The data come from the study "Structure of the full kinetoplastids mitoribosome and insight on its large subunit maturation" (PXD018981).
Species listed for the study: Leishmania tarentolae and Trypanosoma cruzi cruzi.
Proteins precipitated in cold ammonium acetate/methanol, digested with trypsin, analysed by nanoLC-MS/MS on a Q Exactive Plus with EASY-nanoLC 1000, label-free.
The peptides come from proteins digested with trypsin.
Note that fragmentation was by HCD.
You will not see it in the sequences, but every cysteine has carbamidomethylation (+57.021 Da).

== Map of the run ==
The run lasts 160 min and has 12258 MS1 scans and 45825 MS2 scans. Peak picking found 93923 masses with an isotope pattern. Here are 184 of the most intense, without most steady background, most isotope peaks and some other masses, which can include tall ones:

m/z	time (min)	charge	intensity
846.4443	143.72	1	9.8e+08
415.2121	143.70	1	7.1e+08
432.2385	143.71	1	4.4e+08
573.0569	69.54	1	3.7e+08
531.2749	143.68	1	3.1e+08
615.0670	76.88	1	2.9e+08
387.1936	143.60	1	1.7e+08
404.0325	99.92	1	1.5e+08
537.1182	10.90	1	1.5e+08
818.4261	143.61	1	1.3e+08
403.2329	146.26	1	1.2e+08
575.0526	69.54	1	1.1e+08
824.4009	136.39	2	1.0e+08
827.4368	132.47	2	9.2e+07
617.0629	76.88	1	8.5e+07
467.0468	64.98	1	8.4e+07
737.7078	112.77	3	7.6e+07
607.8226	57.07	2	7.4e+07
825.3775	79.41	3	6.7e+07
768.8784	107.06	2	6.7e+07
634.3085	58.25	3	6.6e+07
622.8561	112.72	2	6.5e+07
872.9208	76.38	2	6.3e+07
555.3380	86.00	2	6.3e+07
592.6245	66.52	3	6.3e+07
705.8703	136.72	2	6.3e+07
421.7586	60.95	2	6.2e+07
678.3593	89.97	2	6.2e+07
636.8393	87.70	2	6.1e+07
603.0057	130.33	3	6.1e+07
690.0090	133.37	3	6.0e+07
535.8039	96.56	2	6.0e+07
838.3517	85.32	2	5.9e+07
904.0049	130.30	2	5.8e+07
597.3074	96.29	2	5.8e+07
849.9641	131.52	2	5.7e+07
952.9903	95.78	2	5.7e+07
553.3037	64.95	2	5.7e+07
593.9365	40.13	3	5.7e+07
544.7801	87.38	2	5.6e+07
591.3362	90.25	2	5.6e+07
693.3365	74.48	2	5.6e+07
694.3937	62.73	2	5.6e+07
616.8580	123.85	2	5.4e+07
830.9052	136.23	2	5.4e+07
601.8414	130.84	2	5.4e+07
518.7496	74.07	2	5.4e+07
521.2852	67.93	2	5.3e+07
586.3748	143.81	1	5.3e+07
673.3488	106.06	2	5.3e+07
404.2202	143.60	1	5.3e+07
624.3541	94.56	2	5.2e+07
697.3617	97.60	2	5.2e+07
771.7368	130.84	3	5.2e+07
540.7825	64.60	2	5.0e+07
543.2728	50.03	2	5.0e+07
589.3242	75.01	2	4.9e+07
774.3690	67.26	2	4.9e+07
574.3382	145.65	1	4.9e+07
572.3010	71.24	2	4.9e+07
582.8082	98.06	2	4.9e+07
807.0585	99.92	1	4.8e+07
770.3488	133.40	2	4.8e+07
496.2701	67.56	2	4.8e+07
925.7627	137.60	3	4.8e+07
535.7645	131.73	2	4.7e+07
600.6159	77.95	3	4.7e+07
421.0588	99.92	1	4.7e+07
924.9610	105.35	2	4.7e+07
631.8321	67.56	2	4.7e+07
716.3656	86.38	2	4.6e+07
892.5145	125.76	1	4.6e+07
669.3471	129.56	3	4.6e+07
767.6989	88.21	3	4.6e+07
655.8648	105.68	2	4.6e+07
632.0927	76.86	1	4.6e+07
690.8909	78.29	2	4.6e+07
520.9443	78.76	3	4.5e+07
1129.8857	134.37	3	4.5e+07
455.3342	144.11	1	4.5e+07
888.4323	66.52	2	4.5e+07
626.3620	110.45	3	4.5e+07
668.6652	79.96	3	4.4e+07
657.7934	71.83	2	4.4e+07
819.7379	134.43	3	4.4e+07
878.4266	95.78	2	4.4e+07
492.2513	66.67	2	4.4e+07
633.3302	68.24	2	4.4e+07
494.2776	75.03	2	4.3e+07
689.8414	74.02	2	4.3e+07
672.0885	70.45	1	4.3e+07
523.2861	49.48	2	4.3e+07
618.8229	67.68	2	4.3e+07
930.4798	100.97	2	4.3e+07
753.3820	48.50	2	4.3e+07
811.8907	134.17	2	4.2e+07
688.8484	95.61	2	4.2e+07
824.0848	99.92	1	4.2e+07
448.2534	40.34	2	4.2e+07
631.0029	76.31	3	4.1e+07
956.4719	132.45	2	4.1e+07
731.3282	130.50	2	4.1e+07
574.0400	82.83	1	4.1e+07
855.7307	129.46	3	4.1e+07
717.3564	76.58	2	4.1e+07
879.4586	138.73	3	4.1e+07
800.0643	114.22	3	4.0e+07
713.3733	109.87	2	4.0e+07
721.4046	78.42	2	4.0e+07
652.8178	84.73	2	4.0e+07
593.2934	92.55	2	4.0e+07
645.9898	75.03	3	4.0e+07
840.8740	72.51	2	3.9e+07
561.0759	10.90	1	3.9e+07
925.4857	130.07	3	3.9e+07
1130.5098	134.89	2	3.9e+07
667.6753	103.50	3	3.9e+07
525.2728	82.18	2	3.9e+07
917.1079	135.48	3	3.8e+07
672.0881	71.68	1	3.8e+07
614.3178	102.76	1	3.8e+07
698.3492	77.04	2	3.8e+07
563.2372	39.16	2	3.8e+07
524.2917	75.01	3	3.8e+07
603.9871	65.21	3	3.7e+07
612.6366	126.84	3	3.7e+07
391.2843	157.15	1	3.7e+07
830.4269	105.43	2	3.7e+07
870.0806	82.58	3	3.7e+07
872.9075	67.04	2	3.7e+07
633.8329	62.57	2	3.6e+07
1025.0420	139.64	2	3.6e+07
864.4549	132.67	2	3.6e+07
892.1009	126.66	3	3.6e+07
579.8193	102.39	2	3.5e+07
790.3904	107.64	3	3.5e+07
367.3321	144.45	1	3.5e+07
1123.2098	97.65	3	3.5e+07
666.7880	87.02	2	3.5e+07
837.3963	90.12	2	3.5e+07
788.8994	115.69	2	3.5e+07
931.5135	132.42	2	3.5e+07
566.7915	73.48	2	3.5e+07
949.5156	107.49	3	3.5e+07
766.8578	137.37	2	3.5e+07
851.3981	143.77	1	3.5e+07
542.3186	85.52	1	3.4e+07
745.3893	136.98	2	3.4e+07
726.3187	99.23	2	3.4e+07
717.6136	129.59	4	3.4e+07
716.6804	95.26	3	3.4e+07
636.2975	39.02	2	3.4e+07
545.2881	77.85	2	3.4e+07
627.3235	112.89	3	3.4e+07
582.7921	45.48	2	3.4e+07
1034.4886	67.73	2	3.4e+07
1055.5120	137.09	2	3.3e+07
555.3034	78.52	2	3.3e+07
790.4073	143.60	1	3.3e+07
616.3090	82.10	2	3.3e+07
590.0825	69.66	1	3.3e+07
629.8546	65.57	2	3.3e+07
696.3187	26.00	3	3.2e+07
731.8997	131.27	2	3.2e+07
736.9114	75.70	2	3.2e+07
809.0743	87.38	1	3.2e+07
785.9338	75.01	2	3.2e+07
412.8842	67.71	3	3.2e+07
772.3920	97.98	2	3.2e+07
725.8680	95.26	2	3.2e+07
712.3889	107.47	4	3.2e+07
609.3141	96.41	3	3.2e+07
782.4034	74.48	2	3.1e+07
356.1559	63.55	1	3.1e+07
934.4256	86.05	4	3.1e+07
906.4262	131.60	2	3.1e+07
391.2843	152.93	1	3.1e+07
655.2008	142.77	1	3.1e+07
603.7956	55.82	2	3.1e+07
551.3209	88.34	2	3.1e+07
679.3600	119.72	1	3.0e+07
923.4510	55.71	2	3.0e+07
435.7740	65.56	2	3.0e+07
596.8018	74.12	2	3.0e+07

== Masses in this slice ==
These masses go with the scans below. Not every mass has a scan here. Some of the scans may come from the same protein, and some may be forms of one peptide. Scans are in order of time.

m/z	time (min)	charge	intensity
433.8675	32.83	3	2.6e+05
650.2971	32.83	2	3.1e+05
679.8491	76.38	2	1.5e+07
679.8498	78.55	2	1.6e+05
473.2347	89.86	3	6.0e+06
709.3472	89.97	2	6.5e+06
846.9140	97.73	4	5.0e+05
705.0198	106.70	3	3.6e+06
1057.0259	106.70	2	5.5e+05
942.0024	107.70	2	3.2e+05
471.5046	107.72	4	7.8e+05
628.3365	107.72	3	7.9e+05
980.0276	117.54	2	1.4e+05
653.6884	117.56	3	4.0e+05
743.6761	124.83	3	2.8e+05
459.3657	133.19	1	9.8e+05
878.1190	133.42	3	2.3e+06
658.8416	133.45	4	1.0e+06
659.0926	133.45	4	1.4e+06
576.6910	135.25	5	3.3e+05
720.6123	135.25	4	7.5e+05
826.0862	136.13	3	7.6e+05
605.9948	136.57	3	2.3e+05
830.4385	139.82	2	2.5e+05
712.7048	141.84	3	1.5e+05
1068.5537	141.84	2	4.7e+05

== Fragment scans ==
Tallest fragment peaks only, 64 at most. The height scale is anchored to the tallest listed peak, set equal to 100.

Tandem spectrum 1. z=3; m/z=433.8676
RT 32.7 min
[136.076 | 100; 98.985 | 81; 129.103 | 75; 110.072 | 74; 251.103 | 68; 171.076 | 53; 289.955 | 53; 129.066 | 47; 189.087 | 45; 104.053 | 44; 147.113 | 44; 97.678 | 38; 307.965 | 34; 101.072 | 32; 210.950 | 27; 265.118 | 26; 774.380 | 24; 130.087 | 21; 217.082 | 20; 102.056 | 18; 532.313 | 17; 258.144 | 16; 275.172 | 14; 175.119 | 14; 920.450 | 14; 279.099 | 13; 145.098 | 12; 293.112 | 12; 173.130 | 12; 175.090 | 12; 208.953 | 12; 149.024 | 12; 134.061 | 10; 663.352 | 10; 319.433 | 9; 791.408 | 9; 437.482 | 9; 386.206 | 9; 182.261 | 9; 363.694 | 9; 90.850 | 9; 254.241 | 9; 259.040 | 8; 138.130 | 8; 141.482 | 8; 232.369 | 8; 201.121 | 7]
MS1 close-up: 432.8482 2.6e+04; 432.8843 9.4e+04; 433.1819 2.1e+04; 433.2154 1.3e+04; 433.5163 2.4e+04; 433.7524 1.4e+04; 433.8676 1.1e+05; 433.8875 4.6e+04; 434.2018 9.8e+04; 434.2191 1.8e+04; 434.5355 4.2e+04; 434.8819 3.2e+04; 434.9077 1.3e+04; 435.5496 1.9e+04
Proposed peptide: TDYEQMKEQK
Match probability: 0.99
From: Pentacotripeptide-repeat region of PRORP domain-containing protein (LtaPh_2017200, A0A640KET7)
Peaks accounted for: 101.072: imm. Q; 102.056: imm. E; 104.053: imm. M; 129.103: y1-H2O; 130.087: y1-NH3; 136.076: imm. Y; 147.113: y1; 189.087: a2; 217.082: b2; 258.144: y2-NH3; 275.172: y2; 386.206: y3-H2O; 532.313: y4; 663.352: y5; 774.380: y6-NH3; 791.408: y6; 920.450: y7

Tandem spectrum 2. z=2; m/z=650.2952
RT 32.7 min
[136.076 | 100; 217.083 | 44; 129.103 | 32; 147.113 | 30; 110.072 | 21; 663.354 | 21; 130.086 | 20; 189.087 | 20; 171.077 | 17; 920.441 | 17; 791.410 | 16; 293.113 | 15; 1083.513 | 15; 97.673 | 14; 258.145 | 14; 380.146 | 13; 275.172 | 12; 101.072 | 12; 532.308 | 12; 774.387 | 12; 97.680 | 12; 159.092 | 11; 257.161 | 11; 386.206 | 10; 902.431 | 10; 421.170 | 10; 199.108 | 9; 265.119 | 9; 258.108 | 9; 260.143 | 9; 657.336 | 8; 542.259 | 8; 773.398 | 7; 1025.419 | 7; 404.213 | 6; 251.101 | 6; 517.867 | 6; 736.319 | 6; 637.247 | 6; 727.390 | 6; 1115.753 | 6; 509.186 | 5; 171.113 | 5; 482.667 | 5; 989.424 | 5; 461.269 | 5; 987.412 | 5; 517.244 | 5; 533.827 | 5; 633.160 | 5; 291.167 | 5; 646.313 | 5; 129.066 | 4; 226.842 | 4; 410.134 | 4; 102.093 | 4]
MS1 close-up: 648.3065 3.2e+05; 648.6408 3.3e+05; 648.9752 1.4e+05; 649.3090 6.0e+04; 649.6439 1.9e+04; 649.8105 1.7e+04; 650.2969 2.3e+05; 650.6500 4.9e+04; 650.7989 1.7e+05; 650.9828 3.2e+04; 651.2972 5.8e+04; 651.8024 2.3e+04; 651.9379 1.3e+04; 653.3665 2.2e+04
The same neutral mass as scan 1, at another charge and at about the same time. The peaks in common include scan 1's b2, y1, y2, y4, y5, y6 and y7.
Proposed peptide: TDYEQMKEQK
Match probability: 0.99
From: Pentacotripeptide-repeat region of PRORP domain-containing protein (LtaPh_2017200, A0A640KET7)
Peaks accounted for: 101.072: imm. Q; 129.103: y1-H2O; 130.086: y1-NH3; 136.076: imm. Y; 147.113: y1; 189.087: a2; 217.083: b2; 257.161: y2-H2O; 258.108: int EQ; 258.145: y2-NH3; 260.143: int MK; 265.119: int YE-CO; 275.172: y2; 293.113: int YE; 380.146: b3; 386.206: y3-H2O; 404.213: y3; 421.170: int YEQ; 509.186: b4; 517.244: int EQMK; 532.308: y4; 542.259: y8²⁺; 637.247: b5; 646.313: y5-NH3; 663.354: y5; 773.398: y6-H2O; 774.387: y6-NH3; 791.410: y6; 902.431: y7-H2O; 920.441: y7; 1025.419: b8; 1083.513: y8

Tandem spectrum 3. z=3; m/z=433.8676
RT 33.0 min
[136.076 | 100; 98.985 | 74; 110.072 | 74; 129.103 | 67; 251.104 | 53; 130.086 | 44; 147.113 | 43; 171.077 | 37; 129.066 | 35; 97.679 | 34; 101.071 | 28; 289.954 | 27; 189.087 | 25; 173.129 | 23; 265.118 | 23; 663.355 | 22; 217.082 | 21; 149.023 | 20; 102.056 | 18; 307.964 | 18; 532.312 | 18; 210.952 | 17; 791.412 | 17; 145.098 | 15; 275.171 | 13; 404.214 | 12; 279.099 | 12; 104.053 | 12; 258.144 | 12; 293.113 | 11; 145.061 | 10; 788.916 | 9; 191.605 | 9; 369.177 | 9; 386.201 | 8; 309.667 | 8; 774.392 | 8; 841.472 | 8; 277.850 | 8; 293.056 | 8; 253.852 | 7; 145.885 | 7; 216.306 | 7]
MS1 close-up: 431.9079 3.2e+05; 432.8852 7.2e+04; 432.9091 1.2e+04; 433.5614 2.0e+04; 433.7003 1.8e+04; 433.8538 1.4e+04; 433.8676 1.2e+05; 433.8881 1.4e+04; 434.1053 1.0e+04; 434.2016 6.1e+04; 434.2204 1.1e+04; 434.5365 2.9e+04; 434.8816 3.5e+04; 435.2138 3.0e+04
Same precursor as scan 1 and at about the same time. Recurring here: that scan's b2, y1, y2, y4, y5 and y6.
Proposed peptide: TDYEQMKEQK
Match probability: 0.99
From: Pentacotripeptide-repeat region of PRORP domain-containing protein (LtaPh_2017200, A0A640KET7)
Peaks accounted for: 101.071: imm. Q; 102.056: imm. E; 104.053: imm. M; 129.103: y1-H2O; 130.086: y1-NH3; 136.076: imm. Y; 147.113: y1; 189.087: a2; 217.082: b2; 258.144: y2-NH3; 275.171: y2; 386.201: y3-H2O; 404.214: y3; 532.312: y4; 663.355: y5; 774.392: y6-NH3; 791.412: y6

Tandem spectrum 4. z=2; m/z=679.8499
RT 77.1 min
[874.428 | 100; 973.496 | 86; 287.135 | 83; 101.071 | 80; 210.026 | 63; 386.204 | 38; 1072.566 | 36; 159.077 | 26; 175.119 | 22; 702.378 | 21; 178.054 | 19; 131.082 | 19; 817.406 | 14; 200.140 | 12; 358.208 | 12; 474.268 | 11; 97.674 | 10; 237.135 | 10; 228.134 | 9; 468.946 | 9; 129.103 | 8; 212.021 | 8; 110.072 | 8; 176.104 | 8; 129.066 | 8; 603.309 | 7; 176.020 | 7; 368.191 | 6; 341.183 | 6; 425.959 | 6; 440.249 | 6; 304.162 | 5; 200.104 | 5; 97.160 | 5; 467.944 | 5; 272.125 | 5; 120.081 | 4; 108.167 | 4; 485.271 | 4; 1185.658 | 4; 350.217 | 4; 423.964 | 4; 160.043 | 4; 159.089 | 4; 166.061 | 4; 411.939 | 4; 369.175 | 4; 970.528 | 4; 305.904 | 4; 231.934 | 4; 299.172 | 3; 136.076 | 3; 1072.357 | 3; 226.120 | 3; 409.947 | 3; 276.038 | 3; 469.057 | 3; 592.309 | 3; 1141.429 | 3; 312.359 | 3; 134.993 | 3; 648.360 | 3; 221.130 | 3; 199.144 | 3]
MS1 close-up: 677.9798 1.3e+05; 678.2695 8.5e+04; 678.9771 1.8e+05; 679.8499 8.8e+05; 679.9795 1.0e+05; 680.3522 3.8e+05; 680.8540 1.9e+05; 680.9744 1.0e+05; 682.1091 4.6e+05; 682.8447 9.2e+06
Proposed peptide: SAQVVGDVEAVER
Match probability: 0.99
From: Pentacotripeptide-repeat region of PRORP domain-containing protein (LtaPh_2017200, A0A640KET7)
Peaks accounted for: 101.071: imm. Q; 131.082: a2; 159.077: b2; 175.119: y1; 199.144: int VV; 200.104: int AQ; 200.140: int QV-CO; 228.134: int QV; 272.125: int VGD; 287.135: b3; 299.172: int AQV; 304.162: y2; 358.208: a4; 368.191: b4-H2O; 369.175: b4-NH3; 386.204: b4; 474.268: y4; 485.271: b5; 603.309: y5; 702.378: y6; 817.406: y7; 874.428: y8; 973.496: y9; 1072.566: y10

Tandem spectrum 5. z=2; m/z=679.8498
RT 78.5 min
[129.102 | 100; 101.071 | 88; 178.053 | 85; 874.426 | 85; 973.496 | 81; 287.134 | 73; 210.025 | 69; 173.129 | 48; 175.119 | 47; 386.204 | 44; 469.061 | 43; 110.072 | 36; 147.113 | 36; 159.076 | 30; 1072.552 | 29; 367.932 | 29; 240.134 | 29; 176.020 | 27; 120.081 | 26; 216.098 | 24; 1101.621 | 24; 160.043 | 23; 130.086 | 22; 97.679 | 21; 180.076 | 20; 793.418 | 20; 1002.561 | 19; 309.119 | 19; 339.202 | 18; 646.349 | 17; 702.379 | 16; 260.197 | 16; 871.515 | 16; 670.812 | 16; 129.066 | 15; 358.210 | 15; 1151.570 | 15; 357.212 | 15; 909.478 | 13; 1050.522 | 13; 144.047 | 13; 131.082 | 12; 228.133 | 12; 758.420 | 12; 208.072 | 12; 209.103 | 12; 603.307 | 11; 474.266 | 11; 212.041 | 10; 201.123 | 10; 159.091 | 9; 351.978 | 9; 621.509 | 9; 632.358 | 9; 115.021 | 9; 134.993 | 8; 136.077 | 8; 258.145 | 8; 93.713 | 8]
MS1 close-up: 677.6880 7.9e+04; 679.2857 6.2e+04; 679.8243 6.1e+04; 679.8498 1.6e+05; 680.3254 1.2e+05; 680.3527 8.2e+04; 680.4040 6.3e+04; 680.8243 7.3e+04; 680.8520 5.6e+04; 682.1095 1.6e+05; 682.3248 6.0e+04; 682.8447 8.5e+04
The same precursor as scan 4. The peaks in common include scan 4's b4, y1, y4, y5, y6, y8, y9 and y10.
Proposed peptide: SAQVVGDVEAVER
Match probability: 0.99
From: Pentacotripeptide-repeat region of PRORP domain-containing protein (LtaPh_2017200, A0A640KET7)
Peaks accounted for: 101.071: imm. Q; 131.082: a2; 159.076: b2; 175.119: y1; 287.134: b3; 358.210: a4; 386.204: b4; 474.266: y4; 603.307: y5; 702.379: y6; 874.426: y8; 973.496: y9; 1072.552: y10

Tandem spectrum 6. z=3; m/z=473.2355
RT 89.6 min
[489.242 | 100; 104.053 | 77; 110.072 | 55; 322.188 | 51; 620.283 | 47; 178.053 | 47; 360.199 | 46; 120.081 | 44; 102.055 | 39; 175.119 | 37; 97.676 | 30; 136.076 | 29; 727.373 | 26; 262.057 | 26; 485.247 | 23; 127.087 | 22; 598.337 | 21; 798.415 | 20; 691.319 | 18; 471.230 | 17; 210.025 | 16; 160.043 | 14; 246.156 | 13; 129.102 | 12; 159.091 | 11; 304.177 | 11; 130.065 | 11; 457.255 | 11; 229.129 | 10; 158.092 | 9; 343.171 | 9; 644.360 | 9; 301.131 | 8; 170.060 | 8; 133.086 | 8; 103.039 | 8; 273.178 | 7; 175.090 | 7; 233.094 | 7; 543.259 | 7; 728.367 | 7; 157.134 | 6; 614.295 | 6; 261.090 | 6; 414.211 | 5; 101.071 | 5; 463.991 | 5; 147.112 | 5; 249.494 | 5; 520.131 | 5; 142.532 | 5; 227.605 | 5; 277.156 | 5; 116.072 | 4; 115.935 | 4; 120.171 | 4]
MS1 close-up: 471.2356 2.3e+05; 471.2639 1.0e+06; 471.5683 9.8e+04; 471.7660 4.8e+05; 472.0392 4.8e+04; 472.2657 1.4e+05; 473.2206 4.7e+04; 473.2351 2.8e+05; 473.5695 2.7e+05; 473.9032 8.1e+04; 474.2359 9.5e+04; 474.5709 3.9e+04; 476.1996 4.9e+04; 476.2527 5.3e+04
Proposed peptide: ALHYLEAMENAR
Match probability: 0.99
From: Pentacotripeptide-repeat region of PRORP domain-containing protein (LtaPh_2017200, A0A640KET7)
Peaks accounted for: 102.055: imm. E; 104.053: imm. M; 110.072: imm. H; 136.076: imm. Y; 157.134: a2; 158.092: y1-NH3; 175.119: y1; 229.129: y2-NH3; 233.094: int ME-CO; 246.156: y2; 261.090: int ME; 277.156: int YL; 301.131: int HY; 304.177: b3-H2O; 322.188: b3; 343.171: y3-NH3; 360.199: y3; 414.211: int LHY; 457.255: a4; 471.230: y4-H2O; 485.247: b4; 489.242: y4; 543.259: int HYLE; 598.337: b5; 620.283: y5; 691.319: y6; 727.373: b6; 798.415: b7

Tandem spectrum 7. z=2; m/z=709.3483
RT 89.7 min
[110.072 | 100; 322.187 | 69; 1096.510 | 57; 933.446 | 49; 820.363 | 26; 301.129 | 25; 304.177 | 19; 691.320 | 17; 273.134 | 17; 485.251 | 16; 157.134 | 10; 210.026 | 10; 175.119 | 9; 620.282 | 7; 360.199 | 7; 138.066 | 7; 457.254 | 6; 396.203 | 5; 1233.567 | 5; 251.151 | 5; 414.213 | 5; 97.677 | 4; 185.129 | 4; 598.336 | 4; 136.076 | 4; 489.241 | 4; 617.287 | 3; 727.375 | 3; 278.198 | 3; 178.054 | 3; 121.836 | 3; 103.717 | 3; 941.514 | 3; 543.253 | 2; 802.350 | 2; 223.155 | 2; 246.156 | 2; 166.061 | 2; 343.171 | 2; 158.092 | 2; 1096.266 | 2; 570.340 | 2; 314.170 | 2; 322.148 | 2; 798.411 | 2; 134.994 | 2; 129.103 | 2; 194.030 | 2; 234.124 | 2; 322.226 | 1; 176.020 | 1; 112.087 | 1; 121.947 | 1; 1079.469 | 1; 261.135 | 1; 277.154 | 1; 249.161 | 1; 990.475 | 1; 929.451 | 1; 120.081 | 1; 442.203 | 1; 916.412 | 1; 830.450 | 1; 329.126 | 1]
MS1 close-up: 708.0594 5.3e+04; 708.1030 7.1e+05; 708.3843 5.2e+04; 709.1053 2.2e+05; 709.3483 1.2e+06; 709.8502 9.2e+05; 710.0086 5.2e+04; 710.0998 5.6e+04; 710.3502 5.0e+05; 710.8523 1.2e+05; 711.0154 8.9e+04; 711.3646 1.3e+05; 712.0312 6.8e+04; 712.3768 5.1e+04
Same neutral mass as scan 6, at another charge and at about the same time. Recurring here: scan 6's b6, b7, y1, y2, y3, y4, y5 and y6.
Proposed peptide: ALHYLEAMENAR
Match probability: 0.99
From: Pentacotripeptide-repeat region of PRORP domain-containing protein (LtaPh_2017200, A0A640KET7)
Peaks accounted for: 110.072: imm. H; 112.087: imm. R-NH3; 136.076: imm. Y; 157.134: a2; 158.092: y1-NH3; 175.119: y1; 185.129: b2; 223.155: int LH-CO; 246.156: y2; 249.161: int YL-CO; 251.151: int LH; 273.134: int HY-CO; 277.154: int YL; 301.129: int HY; 304.177: b3-H2O; 314.170: int LEA; 322.187: b3; 343.171: y3-NH3; 360.199: y3; 414.213: int LHY; 457.254: a4; 485.251: b4; 489.241: y4; 543.253: int HYLE; 570.340: a5; 598.336: b5; 617.287: y10²⁺; 620.282: y5; 691.320: y6; 727.375: b6; 798.411: b7; 802.350: y7-H2O; 820.363: y7; 916.412: y8-NH3; 929.451: b8; 933.446: y8; 1096.510: y9; 1233.567: y10

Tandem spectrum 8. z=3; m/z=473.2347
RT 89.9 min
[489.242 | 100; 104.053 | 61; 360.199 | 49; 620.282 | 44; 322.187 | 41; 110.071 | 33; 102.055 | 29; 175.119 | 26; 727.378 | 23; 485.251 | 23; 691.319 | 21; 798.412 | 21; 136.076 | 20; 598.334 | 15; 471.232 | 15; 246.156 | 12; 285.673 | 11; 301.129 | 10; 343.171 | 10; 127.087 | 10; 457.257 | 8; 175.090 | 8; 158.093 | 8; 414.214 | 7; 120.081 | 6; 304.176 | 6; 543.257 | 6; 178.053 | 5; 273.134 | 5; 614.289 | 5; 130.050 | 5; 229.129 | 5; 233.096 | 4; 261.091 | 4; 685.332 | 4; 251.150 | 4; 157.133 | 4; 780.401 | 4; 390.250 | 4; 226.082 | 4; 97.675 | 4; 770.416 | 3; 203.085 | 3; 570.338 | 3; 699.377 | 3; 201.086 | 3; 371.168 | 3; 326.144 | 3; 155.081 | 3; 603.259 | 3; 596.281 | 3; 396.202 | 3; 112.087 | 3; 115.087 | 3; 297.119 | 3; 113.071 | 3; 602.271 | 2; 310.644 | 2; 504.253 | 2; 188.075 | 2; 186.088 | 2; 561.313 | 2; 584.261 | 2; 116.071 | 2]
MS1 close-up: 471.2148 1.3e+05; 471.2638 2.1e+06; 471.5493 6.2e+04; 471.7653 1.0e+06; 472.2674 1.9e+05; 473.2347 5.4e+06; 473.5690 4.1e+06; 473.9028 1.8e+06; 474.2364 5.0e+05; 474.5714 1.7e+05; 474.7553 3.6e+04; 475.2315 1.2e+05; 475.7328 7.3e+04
The same neutral mass as scan 7, in a different charge state and at about the same time. Recurring here: that scan's b6, b7, y1, y2, y3, y4, y5 and y6.
Proposed peptide: ALHYLEAMENAR
Match probability: 0.99
From: Pentacotripeptide-repeat region of PRORP domain-containing protein (LtaPh_2017200, A0A640KET7)
Peaks accounted for: 102.055: imm. E; 104.053: imm. M; 110.071: imm. H; 112.087: imm. R-NH3; 136.076: imm. Y; 157.133: a2; 158.093: y1-NH3; 175.090: int AM-CO; 175.119: y1; 186.088: int NA; 201.086: int EA; 203.085: int AM; 229.129: y2-NH3; 233.096: int ME-CO; 246.156: y2; 251.150: int LH; 261.091: int ME; 273.134: int HY-CO; 301.129: int HY; 304.176: b3-H2O; 310.644: y5²⁺; 322.187: b3; 343.171: y3-NH3; 360.199: y3; 414.214: int LHY; 457.257: a4; 471.232: y4-H2O; 485.251: b4; 489.242: y4; 543.257: int HYLE; 570.338: a5; 598.334: b5; 602.271: y5-H2O; 603.259: y5-NH3; 620.282: y5; 691.319: y6; 699.377: a6; 727.378: b6; 770.416: a7; 780.401: b7-H2O; 798.412: b7

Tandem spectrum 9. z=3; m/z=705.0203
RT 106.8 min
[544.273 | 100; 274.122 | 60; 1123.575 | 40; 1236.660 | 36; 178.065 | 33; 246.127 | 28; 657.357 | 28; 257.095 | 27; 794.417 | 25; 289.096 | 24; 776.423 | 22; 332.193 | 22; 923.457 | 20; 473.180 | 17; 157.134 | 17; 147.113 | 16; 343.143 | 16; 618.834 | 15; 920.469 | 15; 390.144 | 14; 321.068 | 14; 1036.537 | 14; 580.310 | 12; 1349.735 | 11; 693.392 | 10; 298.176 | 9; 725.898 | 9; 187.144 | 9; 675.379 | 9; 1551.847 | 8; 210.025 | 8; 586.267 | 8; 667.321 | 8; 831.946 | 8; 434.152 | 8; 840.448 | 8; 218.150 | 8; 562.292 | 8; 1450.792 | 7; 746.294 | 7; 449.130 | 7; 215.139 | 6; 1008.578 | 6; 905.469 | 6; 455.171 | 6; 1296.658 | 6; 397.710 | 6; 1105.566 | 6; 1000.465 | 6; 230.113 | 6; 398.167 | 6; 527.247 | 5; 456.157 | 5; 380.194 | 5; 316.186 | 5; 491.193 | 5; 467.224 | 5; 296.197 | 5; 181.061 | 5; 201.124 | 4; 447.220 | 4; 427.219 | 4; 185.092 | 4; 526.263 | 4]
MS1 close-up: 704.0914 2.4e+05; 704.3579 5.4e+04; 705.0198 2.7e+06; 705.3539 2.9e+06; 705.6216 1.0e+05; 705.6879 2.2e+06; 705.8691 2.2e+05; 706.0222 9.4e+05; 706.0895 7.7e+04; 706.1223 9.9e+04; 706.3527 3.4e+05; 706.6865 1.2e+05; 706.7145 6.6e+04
Proposed peptide: LCCQTTILSIEHLPDNAK
Match probability: 0.99
From: Pentacotripeptide-repeat region of PRORP domain-containing protein (LtaPh_2017200, A0A640KET7)
Peaks accounted for: 147.113: y1; 187.144: int TI-CO; 201.124: y2-NH3; 215.139: int TI; 218.150: y2; 230.113: int QT; 246.127: a2; 274.122: b2; 289.096: int CQ; 298.176: int TTI-H2O; 316.186: int TTI; 321.068: int CC; 332.193: y3; 380.194: int IEH; 390.144: int CQT; 397.710: y7²⁺; 398.167: int PDNA; 434.152: b3; 447.220: y4; 449.130: int CCQ; 467.224: int SIEH; 491.193: int CQTT; 526.263: y5-H2O; 527.247: y5-NH3; 544.273: y5; 562.292: y10²⁺; 618.834: y11²⁺; 657.357: y6; 667.321: y17³⁺; 675.379: y12²⁺; 725.898: y13²⁺; 746.294: b6-H2O; 776.423: y14²⁺; 794.417: y7; 831.946: y15-NH3²⁺; 840.448: y15²⁺; 920.469: y16²⁺; 923.457: y8; 1036.537: y9; 1105.566: y10-H2O; 1123.575: y10; 1236.660: y11; 1349.735: y12; 1450.792: y13; 1551.847: y14

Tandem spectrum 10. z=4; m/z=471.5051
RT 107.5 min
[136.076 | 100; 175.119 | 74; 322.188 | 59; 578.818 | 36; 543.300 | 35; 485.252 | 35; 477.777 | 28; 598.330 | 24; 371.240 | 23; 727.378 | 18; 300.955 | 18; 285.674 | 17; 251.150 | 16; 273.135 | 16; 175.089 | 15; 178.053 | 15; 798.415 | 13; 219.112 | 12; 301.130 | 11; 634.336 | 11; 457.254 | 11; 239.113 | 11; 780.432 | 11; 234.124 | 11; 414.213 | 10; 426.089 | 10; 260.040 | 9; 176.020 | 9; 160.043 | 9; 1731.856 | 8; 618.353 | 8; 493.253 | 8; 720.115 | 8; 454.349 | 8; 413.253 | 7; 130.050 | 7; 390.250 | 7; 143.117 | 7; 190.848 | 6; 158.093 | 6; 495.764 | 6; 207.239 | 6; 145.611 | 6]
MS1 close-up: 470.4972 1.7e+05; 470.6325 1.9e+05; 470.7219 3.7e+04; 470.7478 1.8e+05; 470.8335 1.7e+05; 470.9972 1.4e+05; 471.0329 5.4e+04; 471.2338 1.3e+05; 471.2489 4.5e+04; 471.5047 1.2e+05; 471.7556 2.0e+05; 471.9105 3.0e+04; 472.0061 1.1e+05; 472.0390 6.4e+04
Relative to scan 6, the neutral mass is about 465.31 Da heavier. Recurring here: scan 6's b3, b4, b5, b6, b7 and y1.
Proposed peptide: ALHYLEAMENARIPVR
Match probability: 0.99
From: Pentacotripeptide-repeat region of PRORP domain-containing protein (LtaPh_2017200, A0A640KET7)
Peaks accounted for: 136.076: imm. Y; 158.093: y1-NH3; 175.119: y1; 234.124: b4-H2O²⁺; 251.150: int LH; 273.135: int HY-CO; 301.130: int HY; 322.188: b3; 371.240: y3; 413.253: y7²⁺; 414.213: int LHY; 457.254: a4; 477.777: y8²⁺; 485.252: b4; 543.300: y9²⁺; 578.818: y10²⁺; 598.330: b5; 634.336: y11-H2O²⁺; 727.378: b6; 798.415: b7

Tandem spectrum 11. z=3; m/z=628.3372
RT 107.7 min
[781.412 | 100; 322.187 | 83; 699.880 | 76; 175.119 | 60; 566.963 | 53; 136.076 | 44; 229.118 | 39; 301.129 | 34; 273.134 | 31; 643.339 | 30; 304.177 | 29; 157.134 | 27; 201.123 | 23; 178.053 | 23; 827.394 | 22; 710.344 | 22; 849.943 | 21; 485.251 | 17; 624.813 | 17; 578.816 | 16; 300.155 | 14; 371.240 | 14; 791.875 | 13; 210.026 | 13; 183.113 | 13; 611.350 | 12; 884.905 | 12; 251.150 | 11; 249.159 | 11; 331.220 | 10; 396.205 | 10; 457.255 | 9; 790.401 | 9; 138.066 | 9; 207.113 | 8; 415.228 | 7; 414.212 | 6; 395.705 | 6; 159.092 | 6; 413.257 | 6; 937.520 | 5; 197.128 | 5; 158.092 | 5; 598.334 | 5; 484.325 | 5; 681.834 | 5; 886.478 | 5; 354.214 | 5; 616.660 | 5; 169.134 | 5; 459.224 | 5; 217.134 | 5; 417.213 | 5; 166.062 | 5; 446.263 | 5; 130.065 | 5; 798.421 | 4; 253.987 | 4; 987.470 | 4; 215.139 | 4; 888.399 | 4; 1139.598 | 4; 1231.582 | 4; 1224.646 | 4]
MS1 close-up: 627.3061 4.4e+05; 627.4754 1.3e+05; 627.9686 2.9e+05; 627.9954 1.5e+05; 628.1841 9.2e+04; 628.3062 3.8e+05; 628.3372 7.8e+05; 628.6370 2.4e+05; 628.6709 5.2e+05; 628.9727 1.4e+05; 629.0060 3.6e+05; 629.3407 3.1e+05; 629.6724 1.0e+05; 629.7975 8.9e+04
Same neutral mass as scan 10, in a different charge state and at about the same time. The peaks in common include that scan's b3, b4, b5, b7, y1, y3, y7²⁺ and y10²⁺.
Proposed peptide: ALHYLEAMENARIPVR
Match probability: 0.99
From: Pentacotripeptide-repeat region of PRORP domain-containing protein (LtaPh_2017200, A0A640KET7)
Peaks accounted for: 136.076: imm. Y; 157.134: a2; 158.092: y1-NH3; 169.134: int PV-CO; 175.119: y1; 197.128: int PV; 251.150: int LH; 273.134: int HY-CO; 301.129: int HY; 304.177: b3-H2O; 322.187: b3; 354.214: y3-NH3; 371.240: y3; 413.257: y7²⁺; 414.212: int LHY; 457.255: a4; 484.325: y4; 485.251: b4; 566.963: y14³⁺; 578.816: y10²⁺; 598.334: b5; 643.339: y11²⁺; 699.880: y12²⁺; 781.412: y13²⁺; 798.421: b7; 849.943: y14²⁺; 937.520: y8-NH3; 1139.598: y10-NH3

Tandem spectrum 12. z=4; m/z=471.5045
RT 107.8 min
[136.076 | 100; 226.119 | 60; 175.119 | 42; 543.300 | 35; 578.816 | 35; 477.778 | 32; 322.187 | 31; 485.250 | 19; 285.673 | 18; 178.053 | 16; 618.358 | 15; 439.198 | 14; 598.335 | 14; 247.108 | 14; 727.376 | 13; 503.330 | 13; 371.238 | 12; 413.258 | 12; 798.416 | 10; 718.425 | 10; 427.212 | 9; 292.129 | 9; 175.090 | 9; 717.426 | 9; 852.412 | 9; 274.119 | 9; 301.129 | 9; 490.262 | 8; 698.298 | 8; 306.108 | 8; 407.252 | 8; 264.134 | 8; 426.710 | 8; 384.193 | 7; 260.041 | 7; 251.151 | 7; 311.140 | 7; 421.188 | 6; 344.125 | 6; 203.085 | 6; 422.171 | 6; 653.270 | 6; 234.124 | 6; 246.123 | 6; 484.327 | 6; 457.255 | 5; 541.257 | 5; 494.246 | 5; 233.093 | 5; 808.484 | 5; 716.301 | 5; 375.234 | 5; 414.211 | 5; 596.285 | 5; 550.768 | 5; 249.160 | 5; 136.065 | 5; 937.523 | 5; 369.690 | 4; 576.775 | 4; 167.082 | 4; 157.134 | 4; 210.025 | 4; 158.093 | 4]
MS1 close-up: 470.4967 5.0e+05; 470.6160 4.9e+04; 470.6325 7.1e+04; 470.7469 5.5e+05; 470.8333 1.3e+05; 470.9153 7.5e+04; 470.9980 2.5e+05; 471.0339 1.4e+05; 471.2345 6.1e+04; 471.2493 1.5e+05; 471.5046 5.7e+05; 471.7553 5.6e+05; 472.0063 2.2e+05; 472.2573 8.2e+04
Same neutral mass as scan 11, in a different charge state and at about the same time. Recurring here: that scan's b4, b5, b7, y1, y3, y4, y7²⁺ and y10²⁺.
Proposed peptide: ALHYLEAMENARIPVR
Match probability: 0.99
From: Pentacotripeptide-repeat region of PRORP domain-containing protein (LtaPh_2017200, A0A640KET7)
Peaks accounted for: 136.076: imm. Y; 157.134: a2; 158.093: y1-NH3; 175.090: int AM-CO; 175.119: y1; 203.085: int AM; 234.124: b4-H2O²⁺; 251.151: int LH; 301.129: int HY; 322.187: b3; 371.238: y3; 413.258: y7²⁺; 414.211: int LHY; 457.255: a4; 477.778: y8²⁺; 484.327: y4; 485.250: b4; 543.300: y9²⁺; 578.816: y10²⁺; 598.335: b5; 727.376: b6; 798.416: b7; 808.484: y7-NH3; 937.523: y8-NH3

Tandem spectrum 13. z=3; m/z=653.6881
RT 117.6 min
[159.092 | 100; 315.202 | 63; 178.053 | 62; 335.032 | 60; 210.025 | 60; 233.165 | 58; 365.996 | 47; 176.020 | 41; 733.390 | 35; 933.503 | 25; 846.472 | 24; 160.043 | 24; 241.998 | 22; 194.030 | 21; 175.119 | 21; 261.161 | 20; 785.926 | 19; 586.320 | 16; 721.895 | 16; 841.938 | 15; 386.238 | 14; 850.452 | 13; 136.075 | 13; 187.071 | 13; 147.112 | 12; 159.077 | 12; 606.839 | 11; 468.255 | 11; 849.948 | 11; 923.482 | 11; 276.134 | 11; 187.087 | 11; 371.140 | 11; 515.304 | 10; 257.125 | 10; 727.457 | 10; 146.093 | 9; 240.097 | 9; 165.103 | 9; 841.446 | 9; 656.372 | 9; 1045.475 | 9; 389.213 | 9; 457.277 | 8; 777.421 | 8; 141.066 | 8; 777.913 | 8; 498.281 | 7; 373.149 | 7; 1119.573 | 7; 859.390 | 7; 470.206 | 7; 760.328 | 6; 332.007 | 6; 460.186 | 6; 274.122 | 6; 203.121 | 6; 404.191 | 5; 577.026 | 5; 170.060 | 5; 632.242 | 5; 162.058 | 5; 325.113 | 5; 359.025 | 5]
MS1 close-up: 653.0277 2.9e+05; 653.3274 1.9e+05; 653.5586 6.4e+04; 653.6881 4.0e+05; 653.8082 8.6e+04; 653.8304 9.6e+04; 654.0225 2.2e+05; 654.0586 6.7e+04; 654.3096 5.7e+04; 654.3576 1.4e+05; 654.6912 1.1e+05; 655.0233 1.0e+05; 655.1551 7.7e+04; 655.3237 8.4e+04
Proposed peptide: LFQQMVLQEDLVPSRR
Match probability: 0.99
From: Pentacotripeptide-repeat region of PRORP domain-containing protein (LtaPh_2017200, A0A640KET7)
Peaks accounted for: 175.119: y1; 233.165: a2; 261.161: b2; 389.213: b3; 404.191: int FQQ; 498.281: y4-NH3; 515.304: y4; 606.839: y10²⁺; 656.372: y11²⁺; 721.895: y12²⁺; 727.457: y6; 777.421: y13-NH3²⁺; 785.926: y13²⁺; 841.446: y14-NH3²⁺; 849.948: y14²⁺; 850.452: y14²⁺ isotope; 923.482: y15²⁺

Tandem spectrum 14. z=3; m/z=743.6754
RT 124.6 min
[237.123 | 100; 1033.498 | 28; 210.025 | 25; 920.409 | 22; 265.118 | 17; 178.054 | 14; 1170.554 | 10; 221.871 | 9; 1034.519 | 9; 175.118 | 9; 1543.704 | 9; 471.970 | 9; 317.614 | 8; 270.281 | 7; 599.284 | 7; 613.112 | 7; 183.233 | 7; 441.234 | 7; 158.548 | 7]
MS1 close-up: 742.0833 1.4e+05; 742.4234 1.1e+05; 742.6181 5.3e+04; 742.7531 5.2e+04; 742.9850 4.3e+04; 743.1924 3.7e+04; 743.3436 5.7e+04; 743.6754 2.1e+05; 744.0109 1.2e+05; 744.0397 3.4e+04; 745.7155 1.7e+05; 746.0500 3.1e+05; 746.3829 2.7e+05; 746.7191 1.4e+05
Proposed peptide: TYECLIFMHLSSGEEGGAAR as its M+1 isotope
Match probability: 0.90
From: Pentacotripeptide-repeat region of PRORP domain-containing protein (LtaPh_2017200, A0A640KET7)
Peaks accounted for: 175.118: y1; 237.123: a2; 265.118: b2; 920.409: y10; 1033.498: y11; 1170.554: y12; 1543.704: y15-H2O

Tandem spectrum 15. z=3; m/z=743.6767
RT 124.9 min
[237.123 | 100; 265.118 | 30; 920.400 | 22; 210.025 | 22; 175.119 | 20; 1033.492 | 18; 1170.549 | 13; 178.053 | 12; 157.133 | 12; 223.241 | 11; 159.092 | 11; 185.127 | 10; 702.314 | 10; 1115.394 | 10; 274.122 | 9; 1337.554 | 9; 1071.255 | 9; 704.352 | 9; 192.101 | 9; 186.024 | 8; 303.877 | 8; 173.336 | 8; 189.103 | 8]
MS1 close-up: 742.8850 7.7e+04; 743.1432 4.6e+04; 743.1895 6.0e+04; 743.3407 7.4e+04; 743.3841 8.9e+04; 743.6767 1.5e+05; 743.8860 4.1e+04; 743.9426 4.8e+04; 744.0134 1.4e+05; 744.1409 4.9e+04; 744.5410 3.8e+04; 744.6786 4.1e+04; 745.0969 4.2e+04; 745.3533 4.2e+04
Proposed peptide: TYECLIFMHLSSGEEGGAAR as its M+1 isotope
Match probability: 0.90
From: Pentacotripeptide-repeat region of PRORP domain-containing protein (LtaPh_2017200, A0A640KET7)
Peaks accounted for: 175.119: y1; 237.123: a2; 265.118: b2; 274.122: int CL; 920.400: y10; 1033.492: y11; 1170.549: y12

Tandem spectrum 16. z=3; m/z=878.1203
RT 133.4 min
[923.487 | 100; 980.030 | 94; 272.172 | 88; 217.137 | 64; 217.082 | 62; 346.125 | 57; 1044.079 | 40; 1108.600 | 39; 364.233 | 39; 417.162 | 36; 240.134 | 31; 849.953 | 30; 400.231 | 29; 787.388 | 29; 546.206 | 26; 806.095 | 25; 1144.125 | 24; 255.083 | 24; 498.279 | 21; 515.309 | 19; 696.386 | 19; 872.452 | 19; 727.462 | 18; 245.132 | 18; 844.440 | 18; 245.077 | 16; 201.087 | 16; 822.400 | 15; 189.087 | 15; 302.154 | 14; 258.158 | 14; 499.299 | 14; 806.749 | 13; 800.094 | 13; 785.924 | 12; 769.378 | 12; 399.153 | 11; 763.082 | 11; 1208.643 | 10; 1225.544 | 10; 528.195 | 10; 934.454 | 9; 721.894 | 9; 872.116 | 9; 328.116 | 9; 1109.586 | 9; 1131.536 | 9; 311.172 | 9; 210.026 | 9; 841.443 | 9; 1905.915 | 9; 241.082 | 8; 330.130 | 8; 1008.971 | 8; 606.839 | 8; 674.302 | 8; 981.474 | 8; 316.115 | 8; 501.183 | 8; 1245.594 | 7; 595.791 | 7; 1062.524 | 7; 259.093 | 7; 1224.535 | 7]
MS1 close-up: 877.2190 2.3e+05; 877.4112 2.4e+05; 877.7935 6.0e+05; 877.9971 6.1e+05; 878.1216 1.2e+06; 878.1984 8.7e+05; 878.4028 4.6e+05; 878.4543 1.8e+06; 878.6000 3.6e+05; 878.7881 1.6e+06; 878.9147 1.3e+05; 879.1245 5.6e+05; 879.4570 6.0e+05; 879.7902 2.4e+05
Relative to scan 13, this peptide measures about 673.30 Da heavier. Recurring here: that scan's y4, y6, y10²⁺, y12²⁺, y13²⁺, y14²⁺ and y15²⁺. Shifted by that mass: scan 13's b2 to 934.454 (b8 here), b3 to 1062.524 (b9 here).
Proposed peptide: TDEAEKLFQQMVLQEDLVPSRR
Match probability: 0.99
From: Pentacotripeptide-repeat region of PRORP domain-containing protein (LtaPh_2017200, A0A640KET7)
Peaks accounted for: 189.087: a2; 201.087: int EA; 217.082: b2; 245.077: int DE; 258.158: y4²⁺; 316.115: int DEA; 328.116: b3-H2O; 330.130: int EAE; 346.125: b3; 364.233: y6²⁺; 399.153: b4-H2O; 417.162: b4; 498.279: y4-NH3; 515.309: y4; 528.195: b5-H2O; 546.206: b5; 595.791: b10²⁺; 606.839: y10²⁺; 674.302: b6; 721.894: y12²⁺; 727.462: y6; 763.082: y19³⁺; 769.378: b7-H2O; 785.924: y13²⁺; 787.388: b7; 806.095: y20³⁺; 841.443: y14-NH3²⁺; 844.440: y21³⁺; 849.953: y14²⁺; 872.116: precursor-H2O³⁺; 872.452: precursor-NH3³⁺; 923.487: y15²⁺; 934.454: b8; 980.030: y16²⁺; 1044.079: y17²⁺; 1062.524: b9; 1108.600: y18²⁺; 1144.125: y19²⁺; 1208.643: y20²⁺; 1905.915: b16

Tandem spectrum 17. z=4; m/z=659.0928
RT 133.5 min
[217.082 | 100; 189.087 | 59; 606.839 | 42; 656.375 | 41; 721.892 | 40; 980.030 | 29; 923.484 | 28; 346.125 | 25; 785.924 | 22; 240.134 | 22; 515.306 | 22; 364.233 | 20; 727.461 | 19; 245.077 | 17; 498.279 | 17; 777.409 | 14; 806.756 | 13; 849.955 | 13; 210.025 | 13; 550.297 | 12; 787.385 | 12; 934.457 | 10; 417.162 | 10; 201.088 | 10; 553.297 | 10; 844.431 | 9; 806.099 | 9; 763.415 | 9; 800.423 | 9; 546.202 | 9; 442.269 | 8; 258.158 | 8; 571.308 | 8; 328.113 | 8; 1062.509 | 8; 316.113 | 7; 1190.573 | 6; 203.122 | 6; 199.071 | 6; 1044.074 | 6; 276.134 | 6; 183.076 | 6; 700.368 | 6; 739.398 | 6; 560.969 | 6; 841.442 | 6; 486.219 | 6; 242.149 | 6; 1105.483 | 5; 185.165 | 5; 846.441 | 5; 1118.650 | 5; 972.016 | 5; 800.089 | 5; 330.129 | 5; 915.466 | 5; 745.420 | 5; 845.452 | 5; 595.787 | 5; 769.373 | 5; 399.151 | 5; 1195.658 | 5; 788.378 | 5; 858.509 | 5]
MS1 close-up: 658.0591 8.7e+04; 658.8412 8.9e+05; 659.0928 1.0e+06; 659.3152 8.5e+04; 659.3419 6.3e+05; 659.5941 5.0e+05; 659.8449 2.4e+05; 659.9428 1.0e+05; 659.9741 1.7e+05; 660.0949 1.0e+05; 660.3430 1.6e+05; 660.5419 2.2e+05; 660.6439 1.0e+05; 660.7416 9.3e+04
Proposed peptide: TDEAEKLFQQMVLQEDLVPSRR as its M+1 isotope
Match probability: 0.99
From: Pentacotripeptide-repeat region of PRORP domain-containing protein (LtaPh_2017200, A0A640KET7)
Peaks accounted for: 183.076: int EA-H2O; 189.087: a2; 199.071: b2-H2O; 201.088: int EA; 217.082: b2; 242.149: int LQ; 245.077: int DE; 258.158: y4²⁺; 276.134: int FQ; 316.113: int DEA; 328.113: b3-H2O; 330.129: int EAE; 346.125: b3; 364.233: y6²⁺; 399.151: b4-H2O; 417.162: b4; 442.269: int AEKL; 486.219: int LQED; 498.279: y4-NH3; 515.306: y4; 546.202: b5; 550.297: y9²⁺; 595.787: b10²⁺; 606.839: y10²⁺; 656.375: y11²⁺; 721.892: y12²⁺; 727.461: y6; 739.398: y18³⁺; 769.373: b7-H2O; 777.409: y13-NH3²⁺; 785.924: y13²⁺; 787.385: b7; 806.099: y20³⁺; 841.442: y14-NH3²⁺; 844.431: y21³⁺; 849.955: y14²⁺; 923.484: y15²⁺; 934.457: b8; 980.030: y16²⁺; 1044.074: y17²⁺; 1062.509: b9; 1190.573: b10; 1195.658: y10-NH3

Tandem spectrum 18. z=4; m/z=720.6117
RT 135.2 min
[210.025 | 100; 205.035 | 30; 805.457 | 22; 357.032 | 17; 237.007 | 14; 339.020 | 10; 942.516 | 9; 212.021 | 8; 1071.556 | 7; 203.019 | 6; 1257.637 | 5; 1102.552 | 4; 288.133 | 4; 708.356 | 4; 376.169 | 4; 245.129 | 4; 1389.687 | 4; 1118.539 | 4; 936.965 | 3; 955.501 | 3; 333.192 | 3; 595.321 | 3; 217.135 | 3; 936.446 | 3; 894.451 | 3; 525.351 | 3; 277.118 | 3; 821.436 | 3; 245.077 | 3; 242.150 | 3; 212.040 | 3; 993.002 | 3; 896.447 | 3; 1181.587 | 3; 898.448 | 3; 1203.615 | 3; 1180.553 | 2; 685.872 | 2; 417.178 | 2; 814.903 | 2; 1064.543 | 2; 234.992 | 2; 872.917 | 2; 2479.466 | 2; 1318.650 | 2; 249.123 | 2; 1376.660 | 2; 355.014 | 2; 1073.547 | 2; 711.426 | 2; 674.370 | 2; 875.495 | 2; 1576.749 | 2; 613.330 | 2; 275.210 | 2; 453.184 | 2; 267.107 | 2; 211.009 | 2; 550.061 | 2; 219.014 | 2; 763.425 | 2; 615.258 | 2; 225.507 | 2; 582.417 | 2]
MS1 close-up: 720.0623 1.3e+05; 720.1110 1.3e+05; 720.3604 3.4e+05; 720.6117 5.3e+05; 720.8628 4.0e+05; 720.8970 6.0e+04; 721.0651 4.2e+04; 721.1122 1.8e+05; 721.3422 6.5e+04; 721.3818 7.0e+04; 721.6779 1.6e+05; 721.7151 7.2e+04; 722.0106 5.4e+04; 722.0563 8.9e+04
Proposed peptide: AIGTFEEQANKIWADTFDEWHLKK as its M+2 isotope
Match probability: 0.85
From: Pentacotripeptide-repeat region of PRORP domain-containing protein (LtaPh_2017200, A0A640KET7)
Peaks accounted for: 242.150: b3; 275.210: y2; 525.351: y4; 711.426: y5; 898.448: y22³⁺; 955.501: y7; 993.002: y16-NH3²⁺; 1102.552: y8; 1203.615: y9; 1318.650: y10; 1389.687: y11

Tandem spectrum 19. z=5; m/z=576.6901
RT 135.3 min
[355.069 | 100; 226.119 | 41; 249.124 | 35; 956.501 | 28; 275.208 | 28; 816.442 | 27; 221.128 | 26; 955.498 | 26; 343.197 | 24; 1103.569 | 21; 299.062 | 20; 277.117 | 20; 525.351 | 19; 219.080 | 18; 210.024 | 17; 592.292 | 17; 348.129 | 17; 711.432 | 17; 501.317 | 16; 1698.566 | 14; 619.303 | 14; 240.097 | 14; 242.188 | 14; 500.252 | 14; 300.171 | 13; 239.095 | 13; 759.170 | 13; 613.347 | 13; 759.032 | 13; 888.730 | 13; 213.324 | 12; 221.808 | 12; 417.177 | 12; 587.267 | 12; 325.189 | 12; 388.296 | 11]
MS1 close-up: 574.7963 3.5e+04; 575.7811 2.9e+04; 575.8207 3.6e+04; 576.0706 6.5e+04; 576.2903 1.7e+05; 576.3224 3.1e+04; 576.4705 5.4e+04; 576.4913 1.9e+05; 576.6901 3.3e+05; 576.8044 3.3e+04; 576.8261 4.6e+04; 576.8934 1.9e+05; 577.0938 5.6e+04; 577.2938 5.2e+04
Proposed peptide: AIGTFEEQANKIWADTFDEWHLKK as its M+2 isotope
Match probability: 0.80
Next best: AIGTFEEQAN(+0.98)KIWADTFDEWHLKK as its M+1 isotope 0.10
Either deamidation, or the instrument picked a heavier isotope.
From: Pentacotripeptide-repeat region of PRORP domain-containing protein (LtaPh_2017200, A0A640KET7)
Peaks accounted for (best match): 275.208: y2; 325.189: b4-H2O; 343.197: b4; 388.296: y3; 525.351: y4; 619.303: b6; 711.432: y5; 955.498: y7; 956.501: y7 isotope

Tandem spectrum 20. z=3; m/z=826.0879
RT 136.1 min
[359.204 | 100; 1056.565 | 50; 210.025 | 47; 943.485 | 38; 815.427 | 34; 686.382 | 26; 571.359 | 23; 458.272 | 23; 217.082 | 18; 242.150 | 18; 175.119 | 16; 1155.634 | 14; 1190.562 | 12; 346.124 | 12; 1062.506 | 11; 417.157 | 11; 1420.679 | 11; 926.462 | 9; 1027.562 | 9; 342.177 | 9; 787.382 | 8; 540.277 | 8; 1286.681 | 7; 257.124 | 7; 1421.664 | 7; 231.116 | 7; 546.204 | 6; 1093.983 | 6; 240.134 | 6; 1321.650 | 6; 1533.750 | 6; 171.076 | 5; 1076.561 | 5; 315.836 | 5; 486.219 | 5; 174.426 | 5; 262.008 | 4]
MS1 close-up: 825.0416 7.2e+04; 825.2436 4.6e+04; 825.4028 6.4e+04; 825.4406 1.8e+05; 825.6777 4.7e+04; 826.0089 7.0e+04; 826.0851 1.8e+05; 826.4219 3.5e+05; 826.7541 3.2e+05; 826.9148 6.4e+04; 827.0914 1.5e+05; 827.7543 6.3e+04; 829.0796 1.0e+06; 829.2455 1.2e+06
Against scan 16, this peptide measures about 156.10 Da lighter. The peaks in common include that scan's b2, b3, b4, b5, b7 and b9. Moved by the same mass: scan 16's y4 to 359.204 (y3 here), y6 to 571.359 (y5 here).
Proposed peptide: TDEAEKLFQQMVLQEDLVPSR
Match probability: 0.99
From: Pentacotripeptide-repeat region of PRORP domain-containing protein (LtaPh_2017200, A0A640KET7)
Peaks accounted for: 175.119: y1; 217.082: b2; 231.116: int MV; 242.150: int LQ; 257.124: int QQ; 342.177: y3-NH3; 346.124: b3; 359.204: y3; 417.157: b4; 458.272: y4; 486.219: int LQED; 546.204: b5; 571.359: y5; 686.382: y6; 787.382: b7; 815.427: y7; 926.462: y8-NH3; 943.485: y8; 1056.565: y9; 1062.506: b9; 1155.634: y10; 1190.562: b10; 1286.681: y11; 1420.679: b12; 1533.750: b13

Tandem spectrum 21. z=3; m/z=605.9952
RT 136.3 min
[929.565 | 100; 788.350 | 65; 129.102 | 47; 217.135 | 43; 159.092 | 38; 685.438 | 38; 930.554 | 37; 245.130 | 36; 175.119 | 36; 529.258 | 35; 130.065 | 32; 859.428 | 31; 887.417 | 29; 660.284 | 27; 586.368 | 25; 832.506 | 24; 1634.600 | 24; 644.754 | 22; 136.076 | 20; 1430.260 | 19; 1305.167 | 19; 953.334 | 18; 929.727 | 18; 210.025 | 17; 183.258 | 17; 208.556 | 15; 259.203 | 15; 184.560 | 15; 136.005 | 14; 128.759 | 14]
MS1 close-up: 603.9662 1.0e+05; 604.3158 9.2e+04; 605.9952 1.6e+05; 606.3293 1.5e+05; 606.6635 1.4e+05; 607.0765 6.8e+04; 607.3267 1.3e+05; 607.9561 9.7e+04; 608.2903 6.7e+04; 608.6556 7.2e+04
Proposed peptide: RGWEMQVPFVNALLR
Match probability: 0.99
From: Pentacotripeptide-repeat region of PRORP domain-containing protein (LtaPh_2017200, A0A640KET7)
Peaks accounted for: 159.092: imm. W; 175.119: y1; 217.135: int PF-CO; 245.130: int PF; 529.258: b4; 586.368: y5; 660.284: b5; 685.438: y6; 788.350: b6; 832.506: y7; 859.428: a7; 887.417: b7; 929.565: y8

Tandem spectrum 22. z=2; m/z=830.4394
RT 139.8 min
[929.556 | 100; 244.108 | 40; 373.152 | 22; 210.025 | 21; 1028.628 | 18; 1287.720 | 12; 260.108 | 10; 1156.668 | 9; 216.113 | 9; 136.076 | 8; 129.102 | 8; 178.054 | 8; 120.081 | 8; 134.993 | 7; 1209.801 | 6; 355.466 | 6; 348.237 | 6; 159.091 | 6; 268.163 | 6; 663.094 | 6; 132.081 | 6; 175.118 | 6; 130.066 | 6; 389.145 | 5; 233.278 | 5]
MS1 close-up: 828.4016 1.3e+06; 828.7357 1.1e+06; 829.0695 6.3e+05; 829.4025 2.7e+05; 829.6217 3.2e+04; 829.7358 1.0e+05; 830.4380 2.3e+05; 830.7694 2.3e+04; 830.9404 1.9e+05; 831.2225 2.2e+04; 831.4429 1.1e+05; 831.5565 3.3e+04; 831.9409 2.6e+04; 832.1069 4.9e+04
Against scan 21, this peptide measures about 156.10 Da lighter. Shared peaks include scan 21's y1 and y8. Shifted by that mass: that scan's b4 to 373.152 (b3 here).
Proposed peptide: GWEMQVPFVNALLR
Match probability: 0.90
From: Pentacotripeptide-repeat region of PRORP domain-containing protein (LtaPh_2017200, A0A640KET7)
Peaks accounted for: 120.081: imm. F; 159.091: imm. W; 175.118: y1; 216.113: a2; 244.108: b2; 260.108: int MQ; 373.152: b3; 389.145: int EMQ; 929.556: y8; 1028.628: y9; 1156.668: y10; 1287.720: y11

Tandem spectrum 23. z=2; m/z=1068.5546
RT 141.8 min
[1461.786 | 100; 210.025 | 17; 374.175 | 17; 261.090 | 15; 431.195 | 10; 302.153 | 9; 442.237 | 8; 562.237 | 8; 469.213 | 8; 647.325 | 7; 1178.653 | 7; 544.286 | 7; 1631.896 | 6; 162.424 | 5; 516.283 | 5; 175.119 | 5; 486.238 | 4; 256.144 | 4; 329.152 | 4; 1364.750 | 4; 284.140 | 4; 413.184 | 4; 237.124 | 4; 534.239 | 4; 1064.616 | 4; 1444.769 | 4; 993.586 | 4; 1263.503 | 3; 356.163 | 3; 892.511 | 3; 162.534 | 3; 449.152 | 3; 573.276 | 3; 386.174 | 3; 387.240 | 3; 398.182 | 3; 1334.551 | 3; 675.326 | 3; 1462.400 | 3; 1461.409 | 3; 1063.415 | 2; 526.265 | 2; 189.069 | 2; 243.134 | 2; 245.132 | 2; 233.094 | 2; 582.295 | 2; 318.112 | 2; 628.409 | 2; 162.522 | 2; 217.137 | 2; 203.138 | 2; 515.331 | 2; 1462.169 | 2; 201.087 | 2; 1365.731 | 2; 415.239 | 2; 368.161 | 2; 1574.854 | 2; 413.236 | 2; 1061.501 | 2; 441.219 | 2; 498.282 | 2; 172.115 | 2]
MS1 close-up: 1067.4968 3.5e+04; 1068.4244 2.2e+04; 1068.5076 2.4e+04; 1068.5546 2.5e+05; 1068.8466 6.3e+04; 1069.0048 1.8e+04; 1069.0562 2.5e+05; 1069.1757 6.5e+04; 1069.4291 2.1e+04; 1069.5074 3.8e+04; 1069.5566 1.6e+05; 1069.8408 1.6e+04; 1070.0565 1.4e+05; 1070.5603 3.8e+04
Proposed peptide: MELMGIPWNATTYLNLIR
Match probability: 0.99
From: Pentacotripeptide-repeat region of PRORP domain-containing protein (LtaPh_2017200, A0A640KET7)
Peaks accounted for: 175.119: y1; 189.069: int MG; 217.137: int LM-CO; 233.094: a2; 243.134: int EL; 245.132: int LM; 256.144: int PW-CO; 261.090: b2; 284.140: int PW; 302.153: int LMG; 356.163: b3-H2O; 374.175: b3; 398.182: int PWN; 415.239: int LMGI; 431.195: int ELMG; 515.331: y4; 534.239: a5; 562.237: b5; 628.409: y5; 647.325: a6; 675.326: b6; 892.511: y7; 993.586: y8; 1064.616: y9; 1178.653: y10; 1364.750: y11; 1444.769: y12-NH3; 1461.786: y12; 1574.854: y13; 1631.896: y14

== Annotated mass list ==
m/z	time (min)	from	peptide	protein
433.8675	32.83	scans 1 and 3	TDYEQMKEQK	Pentacotripeptide-repeat region of PRORP domain-containing protein (A0A640KET7)
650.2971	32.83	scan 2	TDYEQMKEQK	Pentacotripeptide-repeat region of PRORP domain-containing protein (A0A640KET7)
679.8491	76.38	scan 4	SAQVVGDVEAVER	Pentacotripeptide-repeat region of PRORP domain-containing protein (A0A640KET7)
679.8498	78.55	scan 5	SAQVVGDVEAVER	Pentacotripeptide-repeat region of PRORP domain-containing protein (A0A640KET7)
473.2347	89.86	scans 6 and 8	ALHYLEAMENAR	Pentacotripeptide-repeat region of PRORP domain-containing protein (A0A640KET7)
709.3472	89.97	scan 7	ALHYLEAMENAR	Pentacotripeptide-repeat region of PRORP domain-containing protein (A0A640KET7)
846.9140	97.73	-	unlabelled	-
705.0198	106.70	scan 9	LCCQTTILSIEHLPDNAK	Pentacotripeptide-repeat region of PRORP domain-containing protein (A0A640KET7)
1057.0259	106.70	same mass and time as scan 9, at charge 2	LCCQTTILSIEHLPDNAK	Pentacotripeptide-repeat region of PRORP domain-containing protein (A0A640KET7)
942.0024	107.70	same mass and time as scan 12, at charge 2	ALHYLEAMENARIPVR	Pentacotripeptide-repeat region of PRORP domain-containing protein (A0A640KET7)
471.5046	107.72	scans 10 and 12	ALHYLEAMENARIPVR	Pentacotripeptide-repeat region of PRORP domain-containing protein (A0A640KET7)
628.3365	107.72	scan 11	ALHYLEAMENARIPVR	Pentacotripeptide-repeat region of PRORP domain-containing protein (A0A640KET7)
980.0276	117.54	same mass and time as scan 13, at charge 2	LFQQMVLQEDLVPSRR	Pentacotripeptide-repeat region of PRORP domain-containing protein (A0A640KET7)
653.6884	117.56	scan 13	LFQQMVLQEDLVPSRR	Pentacotripeptide-repeat region of PRORP domain-containing protein (A0A640KET7)
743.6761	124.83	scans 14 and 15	TYECLIFMHLSSGEEGGAAR as its M+1 isotope	Pentacotripeptide-repeat region of PRORP domain-containing protein (A0A640KET7)
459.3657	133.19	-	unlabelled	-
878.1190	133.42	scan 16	TDEAEKLFQQMVLQEDLVPSRR	Pentacotripeptide-repeat region of PRORP domain-containing protein (A0A640KET7)
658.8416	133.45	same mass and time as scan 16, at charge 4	TDEAEKLFQQMVLQEDLVPSRR	Pentacotripeptide-repeat region of PRORP domain-containing protein (A0A640KET7)
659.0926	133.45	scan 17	TDEAEKLFQQMVLQEDLVPSRR as its M+1 isotope	Pentacotripeptide-repeat region of PRORP domain-containing protein (A0A640KET7)
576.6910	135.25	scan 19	AIGTFEEQANKIWADTFDEWHLKK as its M+2 isotope (uncertain)	Pentacotripeptide-repeat region of PRORP domain-containing protein (A0A640KET7)
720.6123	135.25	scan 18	AIGTFEEQANKIWADTFDEWHLKK as its M+2 isotope	Pentacotripeptide-repeat region of PRORP domain-containing protein (A0A640KET7)
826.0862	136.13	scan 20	TDEAEKLFQQMVLQEDLVPSR	Pentacotripeptide-repeat region of PRORP domain-containing protein (A0A640KET7)
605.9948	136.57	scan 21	RGWEMQVPFVNALLR	Pentacotripeptide-repeat region of PRORP domain-containing protein (A0A640KET7)
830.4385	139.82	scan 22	GWEMQVPFVNALLR	Pentacotripeptide-repeat region of PRORP domain-containing protein (A0A640KET7)
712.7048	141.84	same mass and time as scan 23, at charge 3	MELMGIPWNATTYLNLIR	Pentacotripeptide-repeat region of PRORP domain-containing protein (A0A640KET7)
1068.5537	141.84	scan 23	MELMGIPWNATTYLNLIR	Pentacotripeptide-repeat region of PRORP domain-containing protein (A0A640KET7)

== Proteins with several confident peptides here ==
- Scans 1, 2, 3, 4, 5, 6, 7, 8, 9, 10, 11, 12, 13, 14, 15, 16, 17, 18, 19, 20, 21, 22 and 23: 13 peptides of Pentacotripeptide-repeat region of PRORP domain-containing protein (LtaPh_2017200, A0A640KET7). These scans cover residues 379-409, 440-449, 473-529 and 547-604 of its 1018 residues.